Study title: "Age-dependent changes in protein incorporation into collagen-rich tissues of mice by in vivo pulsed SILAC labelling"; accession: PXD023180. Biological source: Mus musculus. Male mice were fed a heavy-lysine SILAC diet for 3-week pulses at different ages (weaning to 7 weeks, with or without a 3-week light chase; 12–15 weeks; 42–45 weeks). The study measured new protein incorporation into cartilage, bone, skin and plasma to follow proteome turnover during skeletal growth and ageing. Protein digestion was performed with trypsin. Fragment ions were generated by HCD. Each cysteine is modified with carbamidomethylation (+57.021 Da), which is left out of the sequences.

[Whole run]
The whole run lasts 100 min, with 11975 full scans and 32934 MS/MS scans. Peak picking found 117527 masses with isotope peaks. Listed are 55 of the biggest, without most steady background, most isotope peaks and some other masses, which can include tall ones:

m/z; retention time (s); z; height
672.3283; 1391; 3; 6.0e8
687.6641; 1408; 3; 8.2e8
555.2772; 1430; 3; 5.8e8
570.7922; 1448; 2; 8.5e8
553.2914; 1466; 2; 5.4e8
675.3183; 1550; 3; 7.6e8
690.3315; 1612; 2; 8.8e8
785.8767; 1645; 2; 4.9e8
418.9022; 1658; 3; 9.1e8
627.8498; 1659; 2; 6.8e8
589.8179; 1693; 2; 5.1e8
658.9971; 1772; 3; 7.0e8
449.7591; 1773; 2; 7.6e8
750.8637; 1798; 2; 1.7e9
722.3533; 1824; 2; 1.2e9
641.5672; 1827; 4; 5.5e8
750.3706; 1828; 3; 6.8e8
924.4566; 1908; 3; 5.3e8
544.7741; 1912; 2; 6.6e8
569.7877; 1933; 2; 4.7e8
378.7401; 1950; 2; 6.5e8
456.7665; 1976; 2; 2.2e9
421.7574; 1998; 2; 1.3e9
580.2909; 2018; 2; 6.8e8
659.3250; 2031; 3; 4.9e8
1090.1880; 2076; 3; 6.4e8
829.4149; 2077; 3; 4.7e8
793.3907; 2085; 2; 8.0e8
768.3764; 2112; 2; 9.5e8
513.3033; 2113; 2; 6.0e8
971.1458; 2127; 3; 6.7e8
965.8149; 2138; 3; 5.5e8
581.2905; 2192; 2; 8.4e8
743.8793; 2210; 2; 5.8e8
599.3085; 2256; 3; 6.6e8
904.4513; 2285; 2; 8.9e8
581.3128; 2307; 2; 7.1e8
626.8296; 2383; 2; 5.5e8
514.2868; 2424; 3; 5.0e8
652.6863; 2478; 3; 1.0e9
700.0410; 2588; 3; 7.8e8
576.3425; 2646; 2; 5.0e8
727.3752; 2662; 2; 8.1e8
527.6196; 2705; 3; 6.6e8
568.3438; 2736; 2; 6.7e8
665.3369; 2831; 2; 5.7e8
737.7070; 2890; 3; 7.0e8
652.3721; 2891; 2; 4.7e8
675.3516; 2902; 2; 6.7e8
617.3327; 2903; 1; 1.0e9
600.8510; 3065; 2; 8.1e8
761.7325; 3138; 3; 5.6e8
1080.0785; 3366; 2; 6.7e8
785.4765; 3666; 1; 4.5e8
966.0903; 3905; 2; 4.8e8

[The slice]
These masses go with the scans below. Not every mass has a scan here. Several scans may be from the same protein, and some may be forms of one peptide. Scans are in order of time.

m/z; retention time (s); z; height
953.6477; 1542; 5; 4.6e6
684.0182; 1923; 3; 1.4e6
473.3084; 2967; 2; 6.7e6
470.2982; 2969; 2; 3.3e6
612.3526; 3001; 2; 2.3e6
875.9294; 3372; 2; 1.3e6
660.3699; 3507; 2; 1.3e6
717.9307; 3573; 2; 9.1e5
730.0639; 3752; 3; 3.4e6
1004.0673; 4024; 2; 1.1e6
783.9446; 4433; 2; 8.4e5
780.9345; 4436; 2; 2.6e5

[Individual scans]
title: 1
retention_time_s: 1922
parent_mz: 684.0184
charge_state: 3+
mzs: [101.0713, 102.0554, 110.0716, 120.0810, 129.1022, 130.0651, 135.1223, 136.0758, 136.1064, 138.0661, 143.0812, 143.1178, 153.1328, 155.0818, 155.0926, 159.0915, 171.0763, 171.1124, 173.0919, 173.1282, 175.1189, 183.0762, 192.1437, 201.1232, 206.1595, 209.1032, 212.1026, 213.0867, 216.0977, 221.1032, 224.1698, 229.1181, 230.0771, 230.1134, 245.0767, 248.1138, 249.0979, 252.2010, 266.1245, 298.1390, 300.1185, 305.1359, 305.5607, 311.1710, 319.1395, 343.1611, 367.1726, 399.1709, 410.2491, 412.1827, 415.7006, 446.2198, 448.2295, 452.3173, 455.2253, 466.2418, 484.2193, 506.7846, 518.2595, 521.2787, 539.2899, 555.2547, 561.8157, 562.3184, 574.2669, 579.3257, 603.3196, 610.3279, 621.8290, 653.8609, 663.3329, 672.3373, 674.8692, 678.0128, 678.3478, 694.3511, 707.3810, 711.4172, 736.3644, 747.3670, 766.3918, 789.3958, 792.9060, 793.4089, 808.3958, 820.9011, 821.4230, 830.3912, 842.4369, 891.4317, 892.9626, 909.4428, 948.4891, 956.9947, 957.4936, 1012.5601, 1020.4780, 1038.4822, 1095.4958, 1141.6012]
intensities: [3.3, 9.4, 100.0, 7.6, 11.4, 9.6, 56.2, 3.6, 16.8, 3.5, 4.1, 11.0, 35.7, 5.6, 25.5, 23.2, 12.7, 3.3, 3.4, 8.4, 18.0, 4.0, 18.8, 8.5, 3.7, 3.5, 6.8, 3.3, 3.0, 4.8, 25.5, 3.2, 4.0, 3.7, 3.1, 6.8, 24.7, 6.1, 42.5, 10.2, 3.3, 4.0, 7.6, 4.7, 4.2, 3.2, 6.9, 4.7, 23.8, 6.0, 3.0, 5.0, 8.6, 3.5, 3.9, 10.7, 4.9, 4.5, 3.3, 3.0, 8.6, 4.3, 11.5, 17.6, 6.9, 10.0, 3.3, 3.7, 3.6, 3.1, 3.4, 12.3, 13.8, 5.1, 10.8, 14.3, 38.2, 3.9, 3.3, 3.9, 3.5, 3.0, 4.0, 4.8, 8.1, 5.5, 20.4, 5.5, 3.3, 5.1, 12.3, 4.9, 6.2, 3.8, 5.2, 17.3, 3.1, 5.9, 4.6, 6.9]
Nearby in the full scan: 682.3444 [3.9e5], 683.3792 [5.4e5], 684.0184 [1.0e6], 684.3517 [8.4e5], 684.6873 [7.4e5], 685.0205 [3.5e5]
Interpreted peaks: [(153.1328, "y1"), (224.1698, "y2"), (410.2491, "y3"), (539.2899, "y4"), (610.3279, "y5"), (707.3810, "y6"), (821.4230, "y7"), (1012.5601, "y9"), (506.7846, "y9^2"), (1141.6012, "y10"), (621.8290, "y11^2"), (736.3644, "y13^2"), (792.9060, "y14^2"), (842.4369, "y15^2"), (892.9626, "y16^2"), (956.9947, "y17^2"), (266.1245, "b2"), (367.1726, "b3"), (466.2418, "b4"), (579.3257, "b5"), (694.3511, "b6"), (808.3958, "b7"), (909.4428, "b8"), (455.2253, "b8^2"), (1038.4822, "b9"), (1095.4958, "b10"), (672.3373, "b12^2"), (820.9011, "b15^2"), (135.1223, "y1-H2O"), (136.1064, "y1-NH3"), (206.1595, "y2-H2O"), (521.2787, "y4-H2O"), (248.1138, "b2-H2O"), (249.0979, "b2-NH3"), (448.2295, "b4-H2O"), (891.4317, "b8-H2O"), (446.2198, "b8-H2O^2"), (1020.4780, "b9-H2O"), (663.3329, "b12-H2O^2"), (678.0128, "parent-H2O^3"), (678.3478, "parent-NH3^3"), (173.1282, "int TV-CO"), (192.1437, "int GK[Label:13C(6)]"), (201.1232, "int TV"), (212.1026, "int NP"), (216.0977, "int NT"), (229.1181, "int LD"), (230.0771, "int DN"), (230.1134, "int QT"), (298.1390, "int PAE"), (343.1611, "int LDN"), (412.1827, "int NPAE"), (484.2193, "int PAEW"), (555.2547, "int PAEWA"), (101.0713, "imm Q"), (102.0554, "imm E"), (110.0716, "imm H"), (159.0915, "imm W"), (793.4089, "y14^2 13C"), (957.4936, "y17^2 13C")]
Sequence: HQTVLDNTEGK[Label:13C(6)]NPAEWAK[Label:13C(6)] (prob. 99%)
Protein: Serotransferrin (Tf, Q921I1)

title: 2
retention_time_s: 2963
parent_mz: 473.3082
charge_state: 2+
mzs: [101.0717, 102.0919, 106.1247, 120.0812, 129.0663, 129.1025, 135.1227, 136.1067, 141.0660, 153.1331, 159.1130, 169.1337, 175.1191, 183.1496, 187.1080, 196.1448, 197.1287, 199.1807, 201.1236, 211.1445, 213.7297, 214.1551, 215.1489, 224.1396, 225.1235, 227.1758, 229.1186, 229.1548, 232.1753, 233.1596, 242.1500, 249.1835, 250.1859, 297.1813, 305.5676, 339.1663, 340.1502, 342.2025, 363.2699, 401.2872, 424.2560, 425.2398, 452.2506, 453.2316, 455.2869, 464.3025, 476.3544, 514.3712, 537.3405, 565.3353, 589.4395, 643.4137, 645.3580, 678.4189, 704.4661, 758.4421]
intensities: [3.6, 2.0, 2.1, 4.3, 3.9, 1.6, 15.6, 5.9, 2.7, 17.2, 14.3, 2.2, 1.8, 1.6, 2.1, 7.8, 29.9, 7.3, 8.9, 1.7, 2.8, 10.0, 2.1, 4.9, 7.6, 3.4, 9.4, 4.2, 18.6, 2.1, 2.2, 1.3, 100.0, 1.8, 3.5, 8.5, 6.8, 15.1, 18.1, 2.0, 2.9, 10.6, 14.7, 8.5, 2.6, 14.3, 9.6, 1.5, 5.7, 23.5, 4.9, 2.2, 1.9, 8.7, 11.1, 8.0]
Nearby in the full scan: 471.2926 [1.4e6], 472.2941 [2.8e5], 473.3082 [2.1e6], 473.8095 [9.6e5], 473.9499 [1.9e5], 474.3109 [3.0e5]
Interpreted peaks: [(153.1331, "y1"), (250.1859, "y2"), (363.2699, "y3"), (476.3544, "y4"), (589.4395, "y5"), (704.4661, "y6"), (242.1500, "b2"), (135.1227, "y1-H2O"), (136.1067, "y1-NH3"), (232.1753, "y2-H2O"), (233.1596, "y2-NH3"), (224.1396, "b2-H2O"), (225.1235, "b2-NH3"), (339.1663, "b3-H2O"), (340.1502, "b3-NH3"), (452.2506, "b4-H2O"), (453.2316, "b4-NH3"), (565.3353, "b5-H2O"), (678.4189, "b6-H2O"), (101.0717, "a1"), (214.1551, "a2"), (464.3025, "parent-H2O^2"), (183.1496, "int LP-CO"), (199.1807, "int LL-CO"), (201.1236, "int LD-CO"), (211.1445, "int LP"), (227.1758, "int LL"), (229.1186, "int LD"), (342.2025, "int LDL"), (455.2869, "int LDLL")]
Sequence: QLDLLLPK[Label:13C(6)] (prob. 99%)
Protein: Prostacyclin synthase (Ptgis, O35074)

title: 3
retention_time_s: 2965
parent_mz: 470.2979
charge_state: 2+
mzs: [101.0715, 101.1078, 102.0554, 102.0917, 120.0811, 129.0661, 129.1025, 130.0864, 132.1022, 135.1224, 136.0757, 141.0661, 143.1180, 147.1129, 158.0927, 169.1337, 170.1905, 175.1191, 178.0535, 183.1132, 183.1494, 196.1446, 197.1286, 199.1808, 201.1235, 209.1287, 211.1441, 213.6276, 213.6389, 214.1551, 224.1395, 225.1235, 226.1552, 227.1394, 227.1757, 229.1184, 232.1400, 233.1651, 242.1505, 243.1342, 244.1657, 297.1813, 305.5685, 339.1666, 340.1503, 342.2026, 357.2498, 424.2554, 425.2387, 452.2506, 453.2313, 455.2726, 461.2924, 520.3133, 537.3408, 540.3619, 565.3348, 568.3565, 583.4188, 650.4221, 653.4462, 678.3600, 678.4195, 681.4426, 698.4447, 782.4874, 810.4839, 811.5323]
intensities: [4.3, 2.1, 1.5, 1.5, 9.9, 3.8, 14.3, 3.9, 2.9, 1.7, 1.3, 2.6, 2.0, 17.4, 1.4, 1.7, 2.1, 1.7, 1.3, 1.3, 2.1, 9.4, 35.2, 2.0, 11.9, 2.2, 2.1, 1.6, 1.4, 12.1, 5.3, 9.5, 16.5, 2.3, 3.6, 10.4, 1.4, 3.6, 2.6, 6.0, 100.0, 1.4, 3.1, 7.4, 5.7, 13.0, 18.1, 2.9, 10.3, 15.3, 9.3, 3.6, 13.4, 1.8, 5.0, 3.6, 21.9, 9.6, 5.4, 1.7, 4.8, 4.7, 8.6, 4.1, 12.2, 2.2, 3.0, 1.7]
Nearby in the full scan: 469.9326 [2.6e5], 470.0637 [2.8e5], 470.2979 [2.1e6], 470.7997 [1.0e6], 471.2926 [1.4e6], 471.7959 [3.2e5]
Compared with scan 2, the neutral mass is about 6.02 Da lighter. The peaks in common include scan 2's b2. Moved by the same mass: scan 2's y1 to 147.1129, y2 to 244.1657, y3 to 357.2498, y5 to 583.4188, y6 to 698.4447.
Interpreted peaks: [(147.1129, "y1"), (244.1657, "y2"), (357.2498, "y3"), (583.4188, "y5"), (698.4447, "y6"), (811.5323, "y7"), (242.1505, "b2"), (129.1025, "y1-H2O"), (130.0864, "y1-NH3"), (226.1552, "y2-H2O"), (227.1394, "y2-NH3"), (224.1395, "b2-H2O"), (225.1235, "b2-NH3"), (339.1666, "b3-H2O"), (340.1503, "b3-NH3"), (452.2506, "b4-H2O"), (453.2313, "b4-NH3"), (565.3348, "b5-H2O"), (678.4195, "b6-H2O"), (101.0715, "a1"), (214.1551, "a2"), (461.2924, "parent-H2O^2"), (183.1494, "int LP-CO"), (199.1808, "int LL-CO"), (201.1235, "int LD-CO"), (211.1441, "int LP"), (227.1757, "int LL"), (229.1184, "int LD"), (342.2026, "int LDL"), (101.1078, "imm K")]
Sequence: QLDLLLPK (prob. 99%)
Protein: Prostacyclin synthase (Ptgis, O35074)

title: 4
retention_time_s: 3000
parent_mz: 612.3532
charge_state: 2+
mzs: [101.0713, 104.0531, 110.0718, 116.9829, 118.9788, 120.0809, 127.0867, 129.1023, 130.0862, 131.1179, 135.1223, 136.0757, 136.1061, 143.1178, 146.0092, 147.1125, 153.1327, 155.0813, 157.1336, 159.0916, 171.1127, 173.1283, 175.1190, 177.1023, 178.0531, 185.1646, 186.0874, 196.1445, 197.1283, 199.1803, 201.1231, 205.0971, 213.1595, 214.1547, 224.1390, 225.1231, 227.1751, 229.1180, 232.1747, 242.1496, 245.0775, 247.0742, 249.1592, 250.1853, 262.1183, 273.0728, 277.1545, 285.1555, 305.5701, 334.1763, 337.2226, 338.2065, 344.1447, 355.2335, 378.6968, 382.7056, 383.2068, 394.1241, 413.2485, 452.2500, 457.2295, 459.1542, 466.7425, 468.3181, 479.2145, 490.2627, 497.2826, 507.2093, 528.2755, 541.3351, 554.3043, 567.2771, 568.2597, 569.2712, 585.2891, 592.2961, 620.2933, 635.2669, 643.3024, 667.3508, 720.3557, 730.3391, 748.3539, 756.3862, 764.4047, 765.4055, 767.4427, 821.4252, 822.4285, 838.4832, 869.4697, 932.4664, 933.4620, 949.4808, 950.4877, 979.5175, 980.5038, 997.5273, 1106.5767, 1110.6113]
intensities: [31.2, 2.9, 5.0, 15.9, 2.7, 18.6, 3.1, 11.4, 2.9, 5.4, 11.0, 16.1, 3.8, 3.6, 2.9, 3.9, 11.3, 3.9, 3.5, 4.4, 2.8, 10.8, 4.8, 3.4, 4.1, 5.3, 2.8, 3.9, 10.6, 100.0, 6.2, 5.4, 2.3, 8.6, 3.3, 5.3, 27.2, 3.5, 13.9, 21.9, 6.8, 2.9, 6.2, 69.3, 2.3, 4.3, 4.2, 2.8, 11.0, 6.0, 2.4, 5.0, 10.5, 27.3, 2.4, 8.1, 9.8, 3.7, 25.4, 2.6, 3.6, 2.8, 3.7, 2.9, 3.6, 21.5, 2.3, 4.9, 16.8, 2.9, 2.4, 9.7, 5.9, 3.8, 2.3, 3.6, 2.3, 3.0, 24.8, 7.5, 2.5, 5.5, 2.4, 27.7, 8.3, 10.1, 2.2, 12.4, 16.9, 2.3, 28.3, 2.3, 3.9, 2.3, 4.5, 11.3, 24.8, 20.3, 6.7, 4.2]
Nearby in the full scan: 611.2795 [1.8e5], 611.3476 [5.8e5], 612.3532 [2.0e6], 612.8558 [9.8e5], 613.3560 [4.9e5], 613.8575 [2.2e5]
Interpreted peaks: [(153.1327, "y1"), (250.1853, "y2"), (413.2485, "y3"), (528.2755, "y4"), (643.3024, "y5"), (756.3862, "y6"), (378.6968, "y6^2"), (869.4697, "y7"), (997.5273, "y8"), (1110.6113, "y9"), (227.1751, "b2"), (355.2335, "b3"), (468.3181, "b4"), (135.1223, "y1-H2O"), (136.1061, "y1-NH3"), (232.1747, "y2-H2O"), (979.5175, "y8-H2O"), (980.5038, "y8-NH3"), (490.2627, "y8-H2O^2"), (337.2226, "b3-H2O"), (338.2065, "b3-NH3"), (199.1803, "a2"), (201.1231, "int LD-CO"), (214.1547, "int IQ-CO"), (229.1180, "int LD"), (242.1496, "int IQ"), (344.1447, "int LDD"), (394.1241, "int DDY"), (457.2295, "int LLDD"), (507.2093, "int LDDY"), (101.0713, "imm Q"), (136.0757, "imm Y")]
Sequence: IIQLLDDYPK[Label:13C(6)] (prob. 99%)
Protein: Large ribosomal subunit protein uL10 (Rplp0, P14869)

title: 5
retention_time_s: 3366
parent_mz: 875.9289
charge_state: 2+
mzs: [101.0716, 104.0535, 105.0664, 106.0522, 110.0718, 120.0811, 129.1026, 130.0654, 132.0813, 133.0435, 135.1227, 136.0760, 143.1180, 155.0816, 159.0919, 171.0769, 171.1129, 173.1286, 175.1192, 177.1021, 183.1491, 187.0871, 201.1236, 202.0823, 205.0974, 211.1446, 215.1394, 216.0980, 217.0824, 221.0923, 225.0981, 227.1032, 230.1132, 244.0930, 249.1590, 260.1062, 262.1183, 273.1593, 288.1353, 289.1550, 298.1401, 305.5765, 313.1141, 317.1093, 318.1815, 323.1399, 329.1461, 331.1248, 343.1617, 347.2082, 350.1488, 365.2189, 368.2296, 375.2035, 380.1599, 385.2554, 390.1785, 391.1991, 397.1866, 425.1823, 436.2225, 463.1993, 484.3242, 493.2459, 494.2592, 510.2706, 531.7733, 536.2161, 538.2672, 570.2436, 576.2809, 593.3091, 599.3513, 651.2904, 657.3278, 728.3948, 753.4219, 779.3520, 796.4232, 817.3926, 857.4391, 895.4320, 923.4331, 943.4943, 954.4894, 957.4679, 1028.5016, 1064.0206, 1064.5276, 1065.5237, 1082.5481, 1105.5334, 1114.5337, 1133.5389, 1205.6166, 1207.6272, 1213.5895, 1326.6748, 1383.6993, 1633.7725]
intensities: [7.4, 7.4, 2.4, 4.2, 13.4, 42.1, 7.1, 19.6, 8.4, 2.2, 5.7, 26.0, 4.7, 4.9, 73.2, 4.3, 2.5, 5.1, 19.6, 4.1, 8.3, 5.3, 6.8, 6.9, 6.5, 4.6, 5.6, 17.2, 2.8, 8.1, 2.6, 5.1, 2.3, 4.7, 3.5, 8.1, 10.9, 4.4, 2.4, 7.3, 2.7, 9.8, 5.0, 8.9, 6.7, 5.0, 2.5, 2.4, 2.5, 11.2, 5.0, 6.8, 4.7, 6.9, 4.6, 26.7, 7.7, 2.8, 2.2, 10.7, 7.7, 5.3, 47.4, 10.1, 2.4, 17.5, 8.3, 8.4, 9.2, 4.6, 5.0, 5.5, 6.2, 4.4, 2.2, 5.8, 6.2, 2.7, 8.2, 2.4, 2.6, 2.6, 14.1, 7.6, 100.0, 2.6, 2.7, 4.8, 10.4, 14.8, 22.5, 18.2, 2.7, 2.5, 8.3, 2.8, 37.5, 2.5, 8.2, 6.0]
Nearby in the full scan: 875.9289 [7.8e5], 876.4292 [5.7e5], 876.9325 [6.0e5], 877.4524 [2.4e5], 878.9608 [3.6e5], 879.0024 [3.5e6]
Interpreted peaks: [(175.1192, "y1"), (385.2554, "y3"), (484.3242, "y4"), (599.3513, "y5"), (728.3948, "y6"), (857.4391, "y7"), (954.4894, "y8"), (1082.5481, "y9"), (1213.5895, "y10"), (1326.6748, "y11"), (1383.6993, "y12"), (221.0923, "b2"), (425.1823, "b4"), (538.2672, "b5"), (368.2296, "y3-NH3"), (1065.5237, "y9-NH3"), (350.1488, "b3-H2O"), (651.2904, "b6-H2O"), (779.3520, "b7-H2O"), (397.1866, "a4"), (510.2706, "a5"), (143.1180, "int GL-CO"), (171.1129, "int GL"), (177.1021, "int GF-CO"), (183.1491, "int PI-CO"), (205.0974, "int GF"), (211.1446, "int PI"), (227.1032, "int PE"), (260.1062, "int MQ"), (262.1183, "int GFG"), (318.1815, "int FGL"), (375.2035, "int GFGL"), (570.2436, "int PEEDV"), (101.0716, "imm Q"), (104.0535, "imm M"), (120.0811, "imm F"), (136.0760, "imm Y")]
Sequence: YGFGLMQPEEDVPIR (prob. 99%)
Protein: Prostacyclin synthase (Ptgis, O35074)

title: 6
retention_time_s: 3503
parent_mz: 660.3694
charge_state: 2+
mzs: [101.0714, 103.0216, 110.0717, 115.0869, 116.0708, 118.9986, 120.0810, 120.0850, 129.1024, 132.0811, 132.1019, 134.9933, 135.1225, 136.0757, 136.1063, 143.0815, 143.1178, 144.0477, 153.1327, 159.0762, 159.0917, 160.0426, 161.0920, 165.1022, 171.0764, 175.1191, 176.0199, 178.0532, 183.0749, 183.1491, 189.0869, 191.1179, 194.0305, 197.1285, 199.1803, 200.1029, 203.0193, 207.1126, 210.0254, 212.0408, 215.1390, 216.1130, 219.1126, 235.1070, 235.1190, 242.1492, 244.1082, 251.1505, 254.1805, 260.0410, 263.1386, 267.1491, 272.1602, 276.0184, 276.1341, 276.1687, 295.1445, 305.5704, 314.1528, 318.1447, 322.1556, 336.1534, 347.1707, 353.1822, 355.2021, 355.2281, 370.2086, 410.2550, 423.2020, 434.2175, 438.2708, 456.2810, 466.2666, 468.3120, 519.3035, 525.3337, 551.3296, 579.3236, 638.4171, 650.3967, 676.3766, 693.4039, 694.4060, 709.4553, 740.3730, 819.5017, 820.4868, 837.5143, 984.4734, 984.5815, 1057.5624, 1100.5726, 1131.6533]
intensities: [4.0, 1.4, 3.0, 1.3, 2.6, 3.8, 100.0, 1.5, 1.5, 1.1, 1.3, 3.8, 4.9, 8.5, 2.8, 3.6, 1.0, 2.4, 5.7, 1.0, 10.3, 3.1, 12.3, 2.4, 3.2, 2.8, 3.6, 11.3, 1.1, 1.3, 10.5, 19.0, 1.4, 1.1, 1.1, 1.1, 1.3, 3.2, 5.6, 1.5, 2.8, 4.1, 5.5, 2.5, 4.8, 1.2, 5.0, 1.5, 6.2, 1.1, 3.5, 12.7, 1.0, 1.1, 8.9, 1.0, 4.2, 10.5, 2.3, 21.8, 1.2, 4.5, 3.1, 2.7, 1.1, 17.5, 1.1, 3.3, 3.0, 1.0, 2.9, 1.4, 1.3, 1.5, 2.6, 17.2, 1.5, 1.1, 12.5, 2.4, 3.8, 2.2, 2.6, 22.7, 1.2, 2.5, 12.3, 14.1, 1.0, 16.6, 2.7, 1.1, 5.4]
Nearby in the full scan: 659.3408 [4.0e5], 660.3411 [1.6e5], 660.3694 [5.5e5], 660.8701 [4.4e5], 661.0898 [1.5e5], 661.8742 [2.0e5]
Interpreted peaks: [(153.1327, "y1"), (254.1805, "y2"), (355.2281, "y3"), (468.3120, "y4"), (525.3337, "y5"), (638.4171, "y6"), (709.4553, "y7"), (837.5143, "y8"), (984.5815, "y9"), (1131.6533, "y10"), (189.0869, "b2"), (336.1534, "b3"), (135.1225, "y1-H2O"), (136.1063, "y1-NH3"), (819.5017, "y8-H2O"), (820.4868, "y8-NH3"), (410.2550, "y8-H2O^2"), (171.0764, "b2-H2O"), (318.1447, "b3-H2O"), (161.0920, "a2"), (197.1285, "int IT-H2O"), (200.1029, "int QA"), (207.1126, "int SF-CO"), (215.1390, "int IT"), (235.1070, "int SF"), (242.1492, "int ALG"), (267.1491, "int FF-CO"), (272.1602, "int GIT"), (276.1341, "int FQ"), (295.1445, "int FF"), (347.1707, "int FQA"), (370.2086, "int QALG"), (423.2020, "int FFQ"), (101.0714, "imm Q"), (120.0810, "imm F")]
Sequence: TSFFQALGITTK[Label:13C(6)] (prob. 99%)
Protein: Large ribosomal subunit protein uL10 (Rplp0, P14869)

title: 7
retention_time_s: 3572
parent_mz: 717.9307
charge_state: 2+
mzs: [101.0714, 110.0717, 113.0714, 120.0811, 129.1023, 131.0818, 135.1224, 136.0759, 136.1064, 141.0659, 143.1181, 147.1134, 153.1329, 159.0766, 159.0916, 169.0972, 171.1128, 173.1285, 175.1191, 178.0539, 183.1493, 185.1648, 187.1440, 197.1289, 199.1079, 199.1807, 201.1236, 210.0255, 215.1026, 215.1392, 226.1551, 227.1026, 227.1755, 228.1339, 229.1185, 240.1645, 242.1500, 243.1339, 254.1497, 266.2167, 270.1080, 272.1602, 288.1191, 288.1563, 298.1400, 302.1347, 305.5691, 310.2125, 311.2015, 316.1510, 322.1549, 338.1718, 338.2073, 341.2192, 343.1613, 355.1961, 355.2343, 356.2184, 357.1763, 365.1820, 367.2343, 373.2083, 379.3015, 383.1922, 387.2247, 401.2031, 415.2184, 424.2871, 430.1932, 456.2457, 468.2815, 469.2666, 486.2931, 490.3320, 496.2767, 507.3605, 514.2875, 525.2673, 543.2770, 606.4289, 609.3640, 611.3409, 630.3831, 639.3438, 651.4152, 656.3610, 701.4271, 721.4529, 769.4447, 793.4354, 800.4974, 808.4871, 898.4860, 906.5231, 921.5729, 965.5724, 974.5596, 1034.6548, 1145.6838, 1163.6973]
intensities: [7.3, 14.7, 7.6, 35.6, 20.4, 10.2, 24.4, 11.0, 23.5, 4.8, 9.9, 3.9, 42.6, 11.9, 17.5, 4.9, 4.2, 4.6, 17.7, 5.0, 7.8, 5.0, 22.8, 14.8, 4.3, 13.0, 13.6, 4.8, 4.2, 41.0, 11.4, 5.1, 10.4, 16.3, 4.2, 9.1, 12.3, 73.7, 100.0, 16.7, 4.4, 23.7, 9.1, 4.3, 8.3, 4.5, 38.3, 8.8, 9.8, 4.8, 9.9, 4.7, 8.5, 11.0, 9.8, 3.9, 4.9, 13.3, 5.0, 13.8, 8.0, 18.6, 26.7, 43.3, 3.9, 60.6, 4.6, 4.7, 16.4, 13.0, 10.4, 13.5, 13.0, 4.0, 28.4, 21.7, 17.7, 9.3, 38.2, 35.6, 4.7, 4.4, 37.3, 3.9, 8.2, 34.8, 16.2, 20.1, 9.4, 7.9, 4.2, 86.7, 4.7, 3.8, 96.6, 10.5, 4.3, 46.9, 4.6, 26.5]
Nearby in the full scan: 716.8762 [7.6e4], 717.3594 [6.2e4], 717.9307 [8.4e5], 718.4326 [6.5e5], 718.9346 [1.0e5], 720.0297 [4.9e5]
Interpreted peaks: [(153.1329, "y1"), (266.2167, "y2"), (379.3015, "y3"), (507.3605, "y4"), (606.4289, "y5"), (721.4529, "y6"), (808.4871, "y7"), (921.5729, "y8"), (1034.6548, "y9"), (1163.6973, "y10"), (159.0766, "b2"), (272.1602, "b3"), (401.2031, "b4"), (514.2875, "b5"), (135.1224, "y1-H2O"), (136.1064, "y1-NH3"), (490.3320, "y4-NH3"), (1145.6838, "y10-H2O"), (630.3831, "y11-NH3^2"), (141.0659, "b2-H2O"), (254.1497, "b3-H2O"), (383.1922, "b4-H2O"), (496.2767, "b5-H2O"), (609.3640, "b6-H2O"), (131.0818, "a2"), (373.2083, "a4"), (486.2931, "a5"), (173.1285, "int LS-CO"), (187.1440, "int TI-CO"), (197.1289, "int TI-H2O"), (199.1807, "int IL-CO"), (201.1236, "int LS"), (215.1026, "int DV"), (215.1392, "int TI"), (227.1755, "int IL"), (228.1339, "int VQ"), (242.1500, "int QL"), (243.1339, "int IE"), (298.1400, "int LSD-H2O"), (302.1347, "int SDV"), (316.1510, "int LSD"), (338.2073, "int IEI-H2O"), (341.2192, "int VQL"), (343.1613, "int DVQ"), (355.2343, "int QLI"), (356.2184, "int IEI"), (415.2184, "int LSDV"), (430.1932, "int SDVQ"), (456.2457, "int DVQL"), (101.0714, "imm Q")]
Sequence: GTIEILSDVQLIK[Label:13C(6)] (prob. 99%)
Protein: Large ribosomal subunit protein uL10 (Rplp0, P14869)

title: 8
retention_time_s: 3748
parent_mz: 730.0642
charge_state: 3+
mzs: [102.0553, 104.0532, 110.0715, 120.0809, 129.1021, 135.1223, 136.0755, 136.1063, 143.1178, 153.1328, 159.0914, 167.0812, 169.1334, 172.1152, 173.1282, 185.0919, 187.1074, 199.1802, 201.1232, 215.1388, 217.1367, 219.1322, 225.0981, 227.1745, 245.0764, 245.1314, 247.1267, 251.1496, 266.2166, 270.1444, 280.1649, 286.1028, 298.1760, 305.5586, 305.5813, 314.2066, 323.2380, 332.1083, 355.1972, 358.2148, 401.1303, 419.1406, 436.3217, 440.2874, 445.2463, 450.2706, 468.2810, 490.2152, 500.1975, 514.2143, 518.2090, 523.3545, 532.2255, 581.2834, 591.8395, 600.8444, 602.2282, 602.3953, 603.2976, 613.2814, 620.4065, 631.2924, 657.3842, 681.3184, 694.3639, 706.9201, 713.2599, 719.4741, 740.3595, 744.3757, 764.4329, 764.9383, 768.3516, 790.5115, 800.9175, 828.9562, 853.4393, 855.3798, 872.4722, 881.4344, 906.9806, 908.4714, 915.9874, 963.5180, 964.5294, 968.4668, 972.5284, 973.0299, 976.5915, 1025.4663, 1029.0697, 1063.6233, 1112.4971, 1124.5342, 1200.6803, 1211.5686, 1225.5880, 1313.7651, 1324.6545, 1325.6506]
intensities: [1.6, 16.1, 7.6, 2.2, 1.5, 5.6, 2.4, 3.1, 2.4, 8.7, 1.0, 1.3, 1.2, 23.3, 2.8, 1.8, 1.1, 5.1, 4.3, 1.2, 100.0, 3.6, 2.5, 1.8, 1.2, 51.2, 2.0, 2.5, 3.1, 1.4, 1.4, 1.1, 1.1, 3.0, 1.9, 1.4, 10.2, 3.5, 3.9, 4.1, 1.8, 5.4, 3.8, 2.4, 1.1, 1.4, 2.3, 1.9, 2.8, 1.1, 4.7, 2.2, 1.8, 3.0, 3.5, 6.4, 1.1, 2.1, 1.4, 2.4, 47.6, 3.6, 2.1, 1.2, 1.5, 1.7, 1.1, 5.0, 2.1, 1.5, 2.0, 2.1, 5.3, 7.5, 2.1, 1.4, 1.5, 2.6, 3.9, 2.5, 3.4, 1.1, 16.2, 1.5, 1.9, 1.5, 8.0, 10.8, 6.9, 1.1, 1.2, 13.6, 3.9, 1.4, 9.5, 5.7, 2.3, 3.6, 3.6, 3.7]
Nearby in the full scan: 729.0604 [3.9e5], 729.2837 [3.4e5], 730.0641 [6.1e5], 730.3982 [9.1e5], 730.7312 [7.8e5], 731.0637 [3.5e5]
Interpreted peaks: [(153.1328, "y1"), (266.2166, "y2"), (323.2380, "y3"), (436.3217, "y4"), (523.3545, "y5"), (620.4065, "y6"), (719.4741, "y7"), (790.5115, "y8"), (976.5915, "y9"), (1063.6233, "y10"), (1200.6803, "y11"), (600.8444, "y11^2"), (1313.7651, "y12"), (657.3842, "y12^2"), (706.9201, "y13^2"), (764.4329, "y14^2"), (828.9562, "y15^2"), (872.4722, "y16^2"), (915.9874, "y17^2"), (972.5284, "y18^2"), (1029.0697, "y19^2"), (245.1314, "b2"), (358.2148, "b3"), (445.2463, "b4"), (135.1223, "y1-H2O"), (136.1063, "y1-NH3"), (602.3953, "y6-H2O"), (591.8395, "y11-H2O^2"), (906.9806, "y17-H2O^2"), (963.5180, "y18-H2O^2"), (217.1367, "a2"), (167.0812, "int PS-H2O"), (173.1282, "int IS-CO"), (185.0919, "int PS"), (199.1802, "int LI-CO"), (201.1232, "int IS"), (225.0981, "int HS"), (227.1745, "int LI"), (245.0764, "int ED"), (251.1496, "int LH"), (280.1649, "int PSL-H2O"), (298.1760, "int PSL"), (314.2066, "int LIS"), (332.1083, "int SED"), (355.1972, "int AVPS"), (419.1406, "int SSED"), (468.2810, "int PSLGL"), (102.0553, "imm E"), (104.0532, "imm M"), (110.0715, "imm H"), (159.0914, "imm W"), (764.9383, "y14^2 13C"), (973.0299, "y18^2 13C")]
Sequence: MLISSEDVLHSWAVPSLGLK[Label:13C(6)] (prob. 99%)
Protein: Cytochrome c oxidase subunit 2 (Mtco2, P00405)

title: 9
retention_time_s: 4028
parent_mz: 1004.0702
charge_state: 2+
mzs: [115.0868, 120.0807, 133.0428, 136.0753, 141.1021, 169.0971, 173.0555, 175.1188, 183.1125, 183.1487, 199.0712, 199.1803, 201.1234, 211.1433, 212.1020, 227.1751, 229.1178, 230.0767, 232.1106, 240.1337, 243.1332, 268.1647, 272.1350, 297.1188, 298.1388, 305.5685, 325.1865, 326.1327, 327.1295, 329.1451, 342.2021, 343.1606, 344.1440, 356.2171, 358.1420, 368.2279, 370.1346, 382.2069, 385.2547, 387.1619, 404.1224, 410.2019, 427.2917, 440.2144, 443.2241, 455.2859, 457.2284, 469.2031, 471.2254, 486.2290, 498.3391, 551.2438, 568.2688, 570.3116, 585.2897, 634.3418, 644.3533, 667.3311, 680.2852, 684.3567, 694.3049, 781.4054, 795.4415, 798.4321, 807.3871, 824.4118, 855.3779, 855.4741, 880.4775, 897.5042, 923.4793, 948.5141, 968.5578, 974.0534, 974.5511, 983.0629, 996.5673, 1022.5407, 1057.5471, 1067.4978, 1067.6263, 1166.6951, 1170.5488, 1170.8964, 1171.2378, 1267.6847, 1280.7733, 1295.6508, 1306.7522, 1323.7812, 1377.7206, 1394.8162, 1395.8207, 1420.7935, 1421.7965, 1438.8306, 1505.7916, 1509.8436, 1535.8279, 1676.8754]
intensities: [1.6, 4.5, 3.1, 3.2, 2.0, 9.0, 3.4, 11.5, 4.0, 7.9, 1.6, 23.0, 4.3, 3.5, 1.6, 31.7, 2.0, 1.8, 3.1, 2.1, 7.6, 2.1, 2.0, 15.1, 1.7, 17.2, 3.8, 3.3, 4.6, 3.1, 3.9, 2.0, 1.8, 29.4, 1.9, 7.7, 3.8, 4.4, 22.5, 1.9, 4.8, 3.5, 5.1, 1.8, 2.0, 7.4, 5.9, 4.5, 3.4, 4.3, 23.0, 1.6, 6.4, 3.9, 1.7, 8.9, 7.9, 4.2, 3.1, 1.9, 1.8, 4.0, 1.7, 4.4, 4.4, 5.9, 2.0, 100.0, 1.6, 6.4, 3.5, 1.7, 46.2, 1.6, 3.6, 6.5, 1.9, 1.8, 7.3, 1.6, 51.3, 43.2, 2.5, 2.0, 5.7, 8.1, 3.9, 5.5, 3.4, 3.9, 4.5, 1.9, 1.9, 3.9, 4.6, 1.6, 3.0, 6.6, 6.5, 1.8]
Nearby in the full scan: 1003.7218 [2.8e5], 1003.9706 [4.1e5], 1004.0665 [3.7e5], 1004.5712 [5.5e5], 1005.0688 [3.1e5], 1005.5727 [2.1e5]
Interpreted peaks: [(175.1188, "y1"), (385.2547, "y3"), (498.3391, "y4"), (855.4741, "y7"), (968.5578, "y8"), (1067.6263, "y9"), (1166.6951, "y10"), (1323.7812, "y11"), (227.1751, "b2"), (356.2171, "b3"), (455.2859, "b4"), (570.3116, "b5"), (684.3567, "b6"), (368.2279, "y3-NH3"), (1306.7522, "y11-NH3"), (1420.7935, "y12-NH3"), (1535.8279, "y13-NH3"), (667.3311, "b6-NH3"), (824.4118, "b7-NH3"), (923.4793, "b8-NH3"), (1022.5407, "b9-NH3"), (199.1803, "a2"), (427.2917, "a4"), (183.1487, "int LP-CO"), (201.1234, "int EV-CO"), (211.1433, "int LP"), (229.1178, "int EV"), (230.0767, "int DN"), (243.1332, "int LE"), (272.1350, "int NR[Deamidated]"), (326.1327, "int EVD-H2O"), (329.1451, "int VDN"), (342.2021, "int LEV"), (344.1440, "int EVD"), (358.1420, "int PME"), (387.1619, "int DNR[Deamidated]"), (457.2284, "int LEVD"), (471.2254, "int LPME"), (486.2290, "int VDNR[Deamidated]"), (1421.7965, "y12-NH3 13C")]
Sequence: LLEVDNR[Deamidated]VVLPMELPIR (prob. 90%)
Protein: Cytochrome c oxidase subunit 2 (Mtco2, P00405)

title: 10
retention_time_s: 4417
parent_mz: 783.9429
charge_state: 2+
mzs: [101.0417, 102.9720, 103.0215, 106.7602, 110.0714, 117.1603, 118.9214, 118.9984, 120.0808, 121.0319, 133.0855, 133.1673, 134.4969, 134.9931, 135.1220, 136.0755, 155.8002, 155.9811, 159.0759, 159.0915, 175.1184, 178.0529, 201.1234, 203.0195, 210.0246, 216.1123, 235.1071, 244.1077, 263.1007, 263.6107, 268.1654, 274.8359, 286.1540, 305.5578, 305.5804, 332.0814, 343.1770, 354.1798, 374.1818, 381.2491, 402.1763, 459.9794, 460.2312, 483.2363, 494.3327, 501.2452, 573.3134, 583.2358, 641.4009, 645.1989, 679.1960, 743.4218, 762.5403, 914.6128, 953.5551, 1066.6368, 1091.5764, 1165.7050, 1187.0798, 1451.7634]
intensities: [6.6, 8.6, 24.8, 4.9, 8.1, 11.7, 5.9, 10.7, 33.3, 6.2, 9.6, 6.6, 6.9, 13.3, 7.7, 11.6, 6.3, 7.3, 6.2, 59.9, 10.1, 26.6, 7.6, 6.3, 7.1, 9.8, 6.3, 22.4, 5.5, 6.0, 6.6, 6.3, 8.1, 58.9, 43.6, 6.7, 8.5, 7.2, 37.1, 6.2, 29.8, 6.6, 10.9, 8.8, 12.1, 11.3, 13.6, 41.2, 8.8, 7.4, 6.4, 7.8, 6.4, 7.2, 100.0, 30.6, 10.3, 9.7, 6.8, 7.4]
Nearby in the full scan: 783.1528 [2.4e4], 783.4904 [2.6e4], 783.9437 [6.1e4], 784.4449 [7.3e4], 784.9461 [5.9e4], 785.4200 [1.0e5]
Interpreted peaks: [(460.2312, "y3"), (573.3134, "y4"), (743.4218, "y6"), (953.5551, "y8"), (1066.6368, "y9"), (1165.7050, "y10"), (159.0759, "b2"), (402.1763, "b4"), (501.2452, "b5"), (135.1220, "y1-H2O"), (483.2363, "b5-H2O"), (374.1818, "a4"), (268.1654, "int PIG"), (343.1770, "int GWV"), (381.2491, "int IPIG"), (494.3327, "int PIGLL"), (641.4009, "int PIGLLF"), (120.0808, "imm F"), (159.0915, "imm W")]
Sequence: SAGWVIPIGLLFCK[Label:13C(6)] (prob. 99%)
Protein: Serotransferrin (Tf, Q921I1)

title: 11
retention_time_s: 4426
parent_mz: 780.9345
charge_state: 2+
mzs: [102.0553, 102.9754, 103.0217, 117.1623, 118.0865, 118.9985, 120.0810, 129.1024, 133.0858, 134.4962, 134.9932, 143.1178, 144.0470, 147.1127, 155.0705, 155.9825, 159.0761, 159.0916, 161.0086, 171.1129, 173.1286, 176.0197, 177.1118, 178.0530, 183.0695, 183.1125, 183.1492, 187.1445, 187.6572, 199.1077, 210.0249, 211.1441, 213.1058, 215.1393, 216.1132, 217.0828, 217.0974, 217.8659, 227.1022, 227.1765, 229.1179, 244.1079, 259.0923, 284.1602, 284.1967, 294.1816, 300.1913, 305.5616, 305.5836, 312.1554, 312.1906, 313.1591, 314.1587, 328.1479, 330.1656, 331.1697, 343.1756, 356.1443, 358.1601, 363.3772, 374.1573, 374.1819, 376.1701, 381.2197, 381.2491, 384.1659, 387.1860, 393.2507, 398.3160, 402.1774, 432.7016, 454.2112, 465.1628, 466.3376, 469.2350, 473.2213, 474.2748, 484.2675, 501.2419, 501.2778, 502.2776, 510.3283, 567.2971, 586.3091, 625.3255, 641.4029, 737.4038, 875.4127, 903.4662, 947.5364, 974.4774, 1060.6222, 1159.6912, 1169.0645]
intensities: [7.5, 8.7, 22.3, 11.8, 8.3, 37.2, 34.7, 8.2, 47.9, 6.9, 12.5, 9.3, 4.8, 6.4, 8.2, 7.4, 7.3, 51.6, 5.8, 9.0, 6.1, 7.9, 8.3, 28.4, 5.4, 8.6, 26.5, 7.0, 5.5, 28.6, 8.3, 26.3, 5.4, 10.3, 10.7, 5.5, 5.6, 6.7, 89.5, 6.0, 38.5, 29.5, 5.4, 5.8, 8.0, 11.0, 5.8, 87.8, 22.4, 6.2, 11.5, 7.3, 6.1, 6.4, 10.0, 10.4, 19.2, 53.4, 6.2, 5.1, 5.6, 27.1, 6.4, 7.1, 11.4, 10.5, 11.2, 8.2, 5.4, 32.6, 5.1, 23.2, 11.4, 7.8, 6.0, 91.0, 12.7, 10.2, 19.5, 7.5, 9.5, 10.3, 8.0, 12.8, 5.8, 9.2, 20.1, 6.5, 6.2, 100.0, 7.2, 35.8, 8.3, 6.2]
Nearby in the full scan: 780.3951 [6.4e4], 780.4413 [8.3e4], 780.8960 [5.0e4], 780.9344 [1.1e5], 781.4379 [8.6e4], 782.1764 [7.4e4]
Compared with scan 10, the neutral mass is about 6.02 Da lighter. The peaks in common include that scan's b2, b4 and b5. Shifted by that mass: scan 10's y3 to 454.2112, y4 to 567.2971, y6 to 737.4038, y8 to 947.5364, y9 to 1060.6222.
Interpreted peaks: [(147.1127, "y1"), (454.2112, "y3"), (567.2971, "y4"), (737.4038, "y6"), (947.5364, "y8"), (474.2748, "y8^2"), (1060.6222, "y9"), (1159.6912, "y10"), (159.0761, "b2"), (402.1774, "b4"), (501.2419, "b5"), (129.1024, "y1-H2O"), (384.1659, "b4-H2O"), (374.1819, "a4"), (284.1967, "int IGL"), (343.1756, "int GWV"), (381.2491, "int IPIG"), (641.4029, "int PIGLLF"), (120.0810, "imm F"), (159.0916, "imm W")]
Sequence: SAGWVIPIGLLFCK (prob. 98%)
Protein: Serotransferrin (Tf, Q921I1)

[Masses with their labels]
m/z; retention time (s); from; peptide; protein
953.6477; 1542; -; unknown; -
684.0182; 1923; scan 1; HQTVLDNTEGK[Label:13C(6)]NPAEWAK[Label:13C(6)]; Tf
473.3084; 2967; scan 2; QLDLLLPK[Label:13C(6)]; Ptgis
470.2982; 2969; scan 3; QLDLLLPK; Ptgis
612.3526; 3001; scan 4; IIQLLDDYPK[Label:13C(6)]; Rplp0
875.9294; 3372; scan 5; YGFGLMQPEEDVPIR; Ptgis
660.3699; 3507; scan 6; TSFFQALGITTK[Label:13C(6)]; Rplp0
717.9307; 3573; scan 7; GTIEILSDVQLIK[Label:13C(6)]; Rplp0
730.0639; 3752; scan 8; MLISSEDVLHSWAVPSLGLK[Label:13C(6)]; Mtco2
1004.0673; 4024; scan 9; LLEVDNR[Deamidated]VVLPMELPIR; Mtco2
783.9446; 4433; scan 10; SAGWVIPIGLLFCK[Label:13C(6)]; Tf
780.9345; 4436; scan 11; SAGWVIPIGLLFCK; Tf

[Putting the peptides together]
- Scans 1, 10 and 11: 2 peptides of Serotransferrin (Tf, Q921I1). These scans cover residues 144-157 and 555-572 of its 697 residues.
- Scans 2, 3 and 5: 2 peptides of Prostacyclin synthase (Ptgis, O35074). These scans cover residues 210-217 and 482-496 of its 501 residues.
- Scans 4, 6 and 7: 3 peptides of Large ribosomal subunit protein uL10 (Rplp0, P14869). These scans cover residues 17-26, 135-146 and 150-162 of its 317 residues.
- Scans 8 and 9: 2 peptides of Cytochrome c oxidase subunit 2 (Mtco2, P00405). These scans cover residues 135-171 of its 227 residues.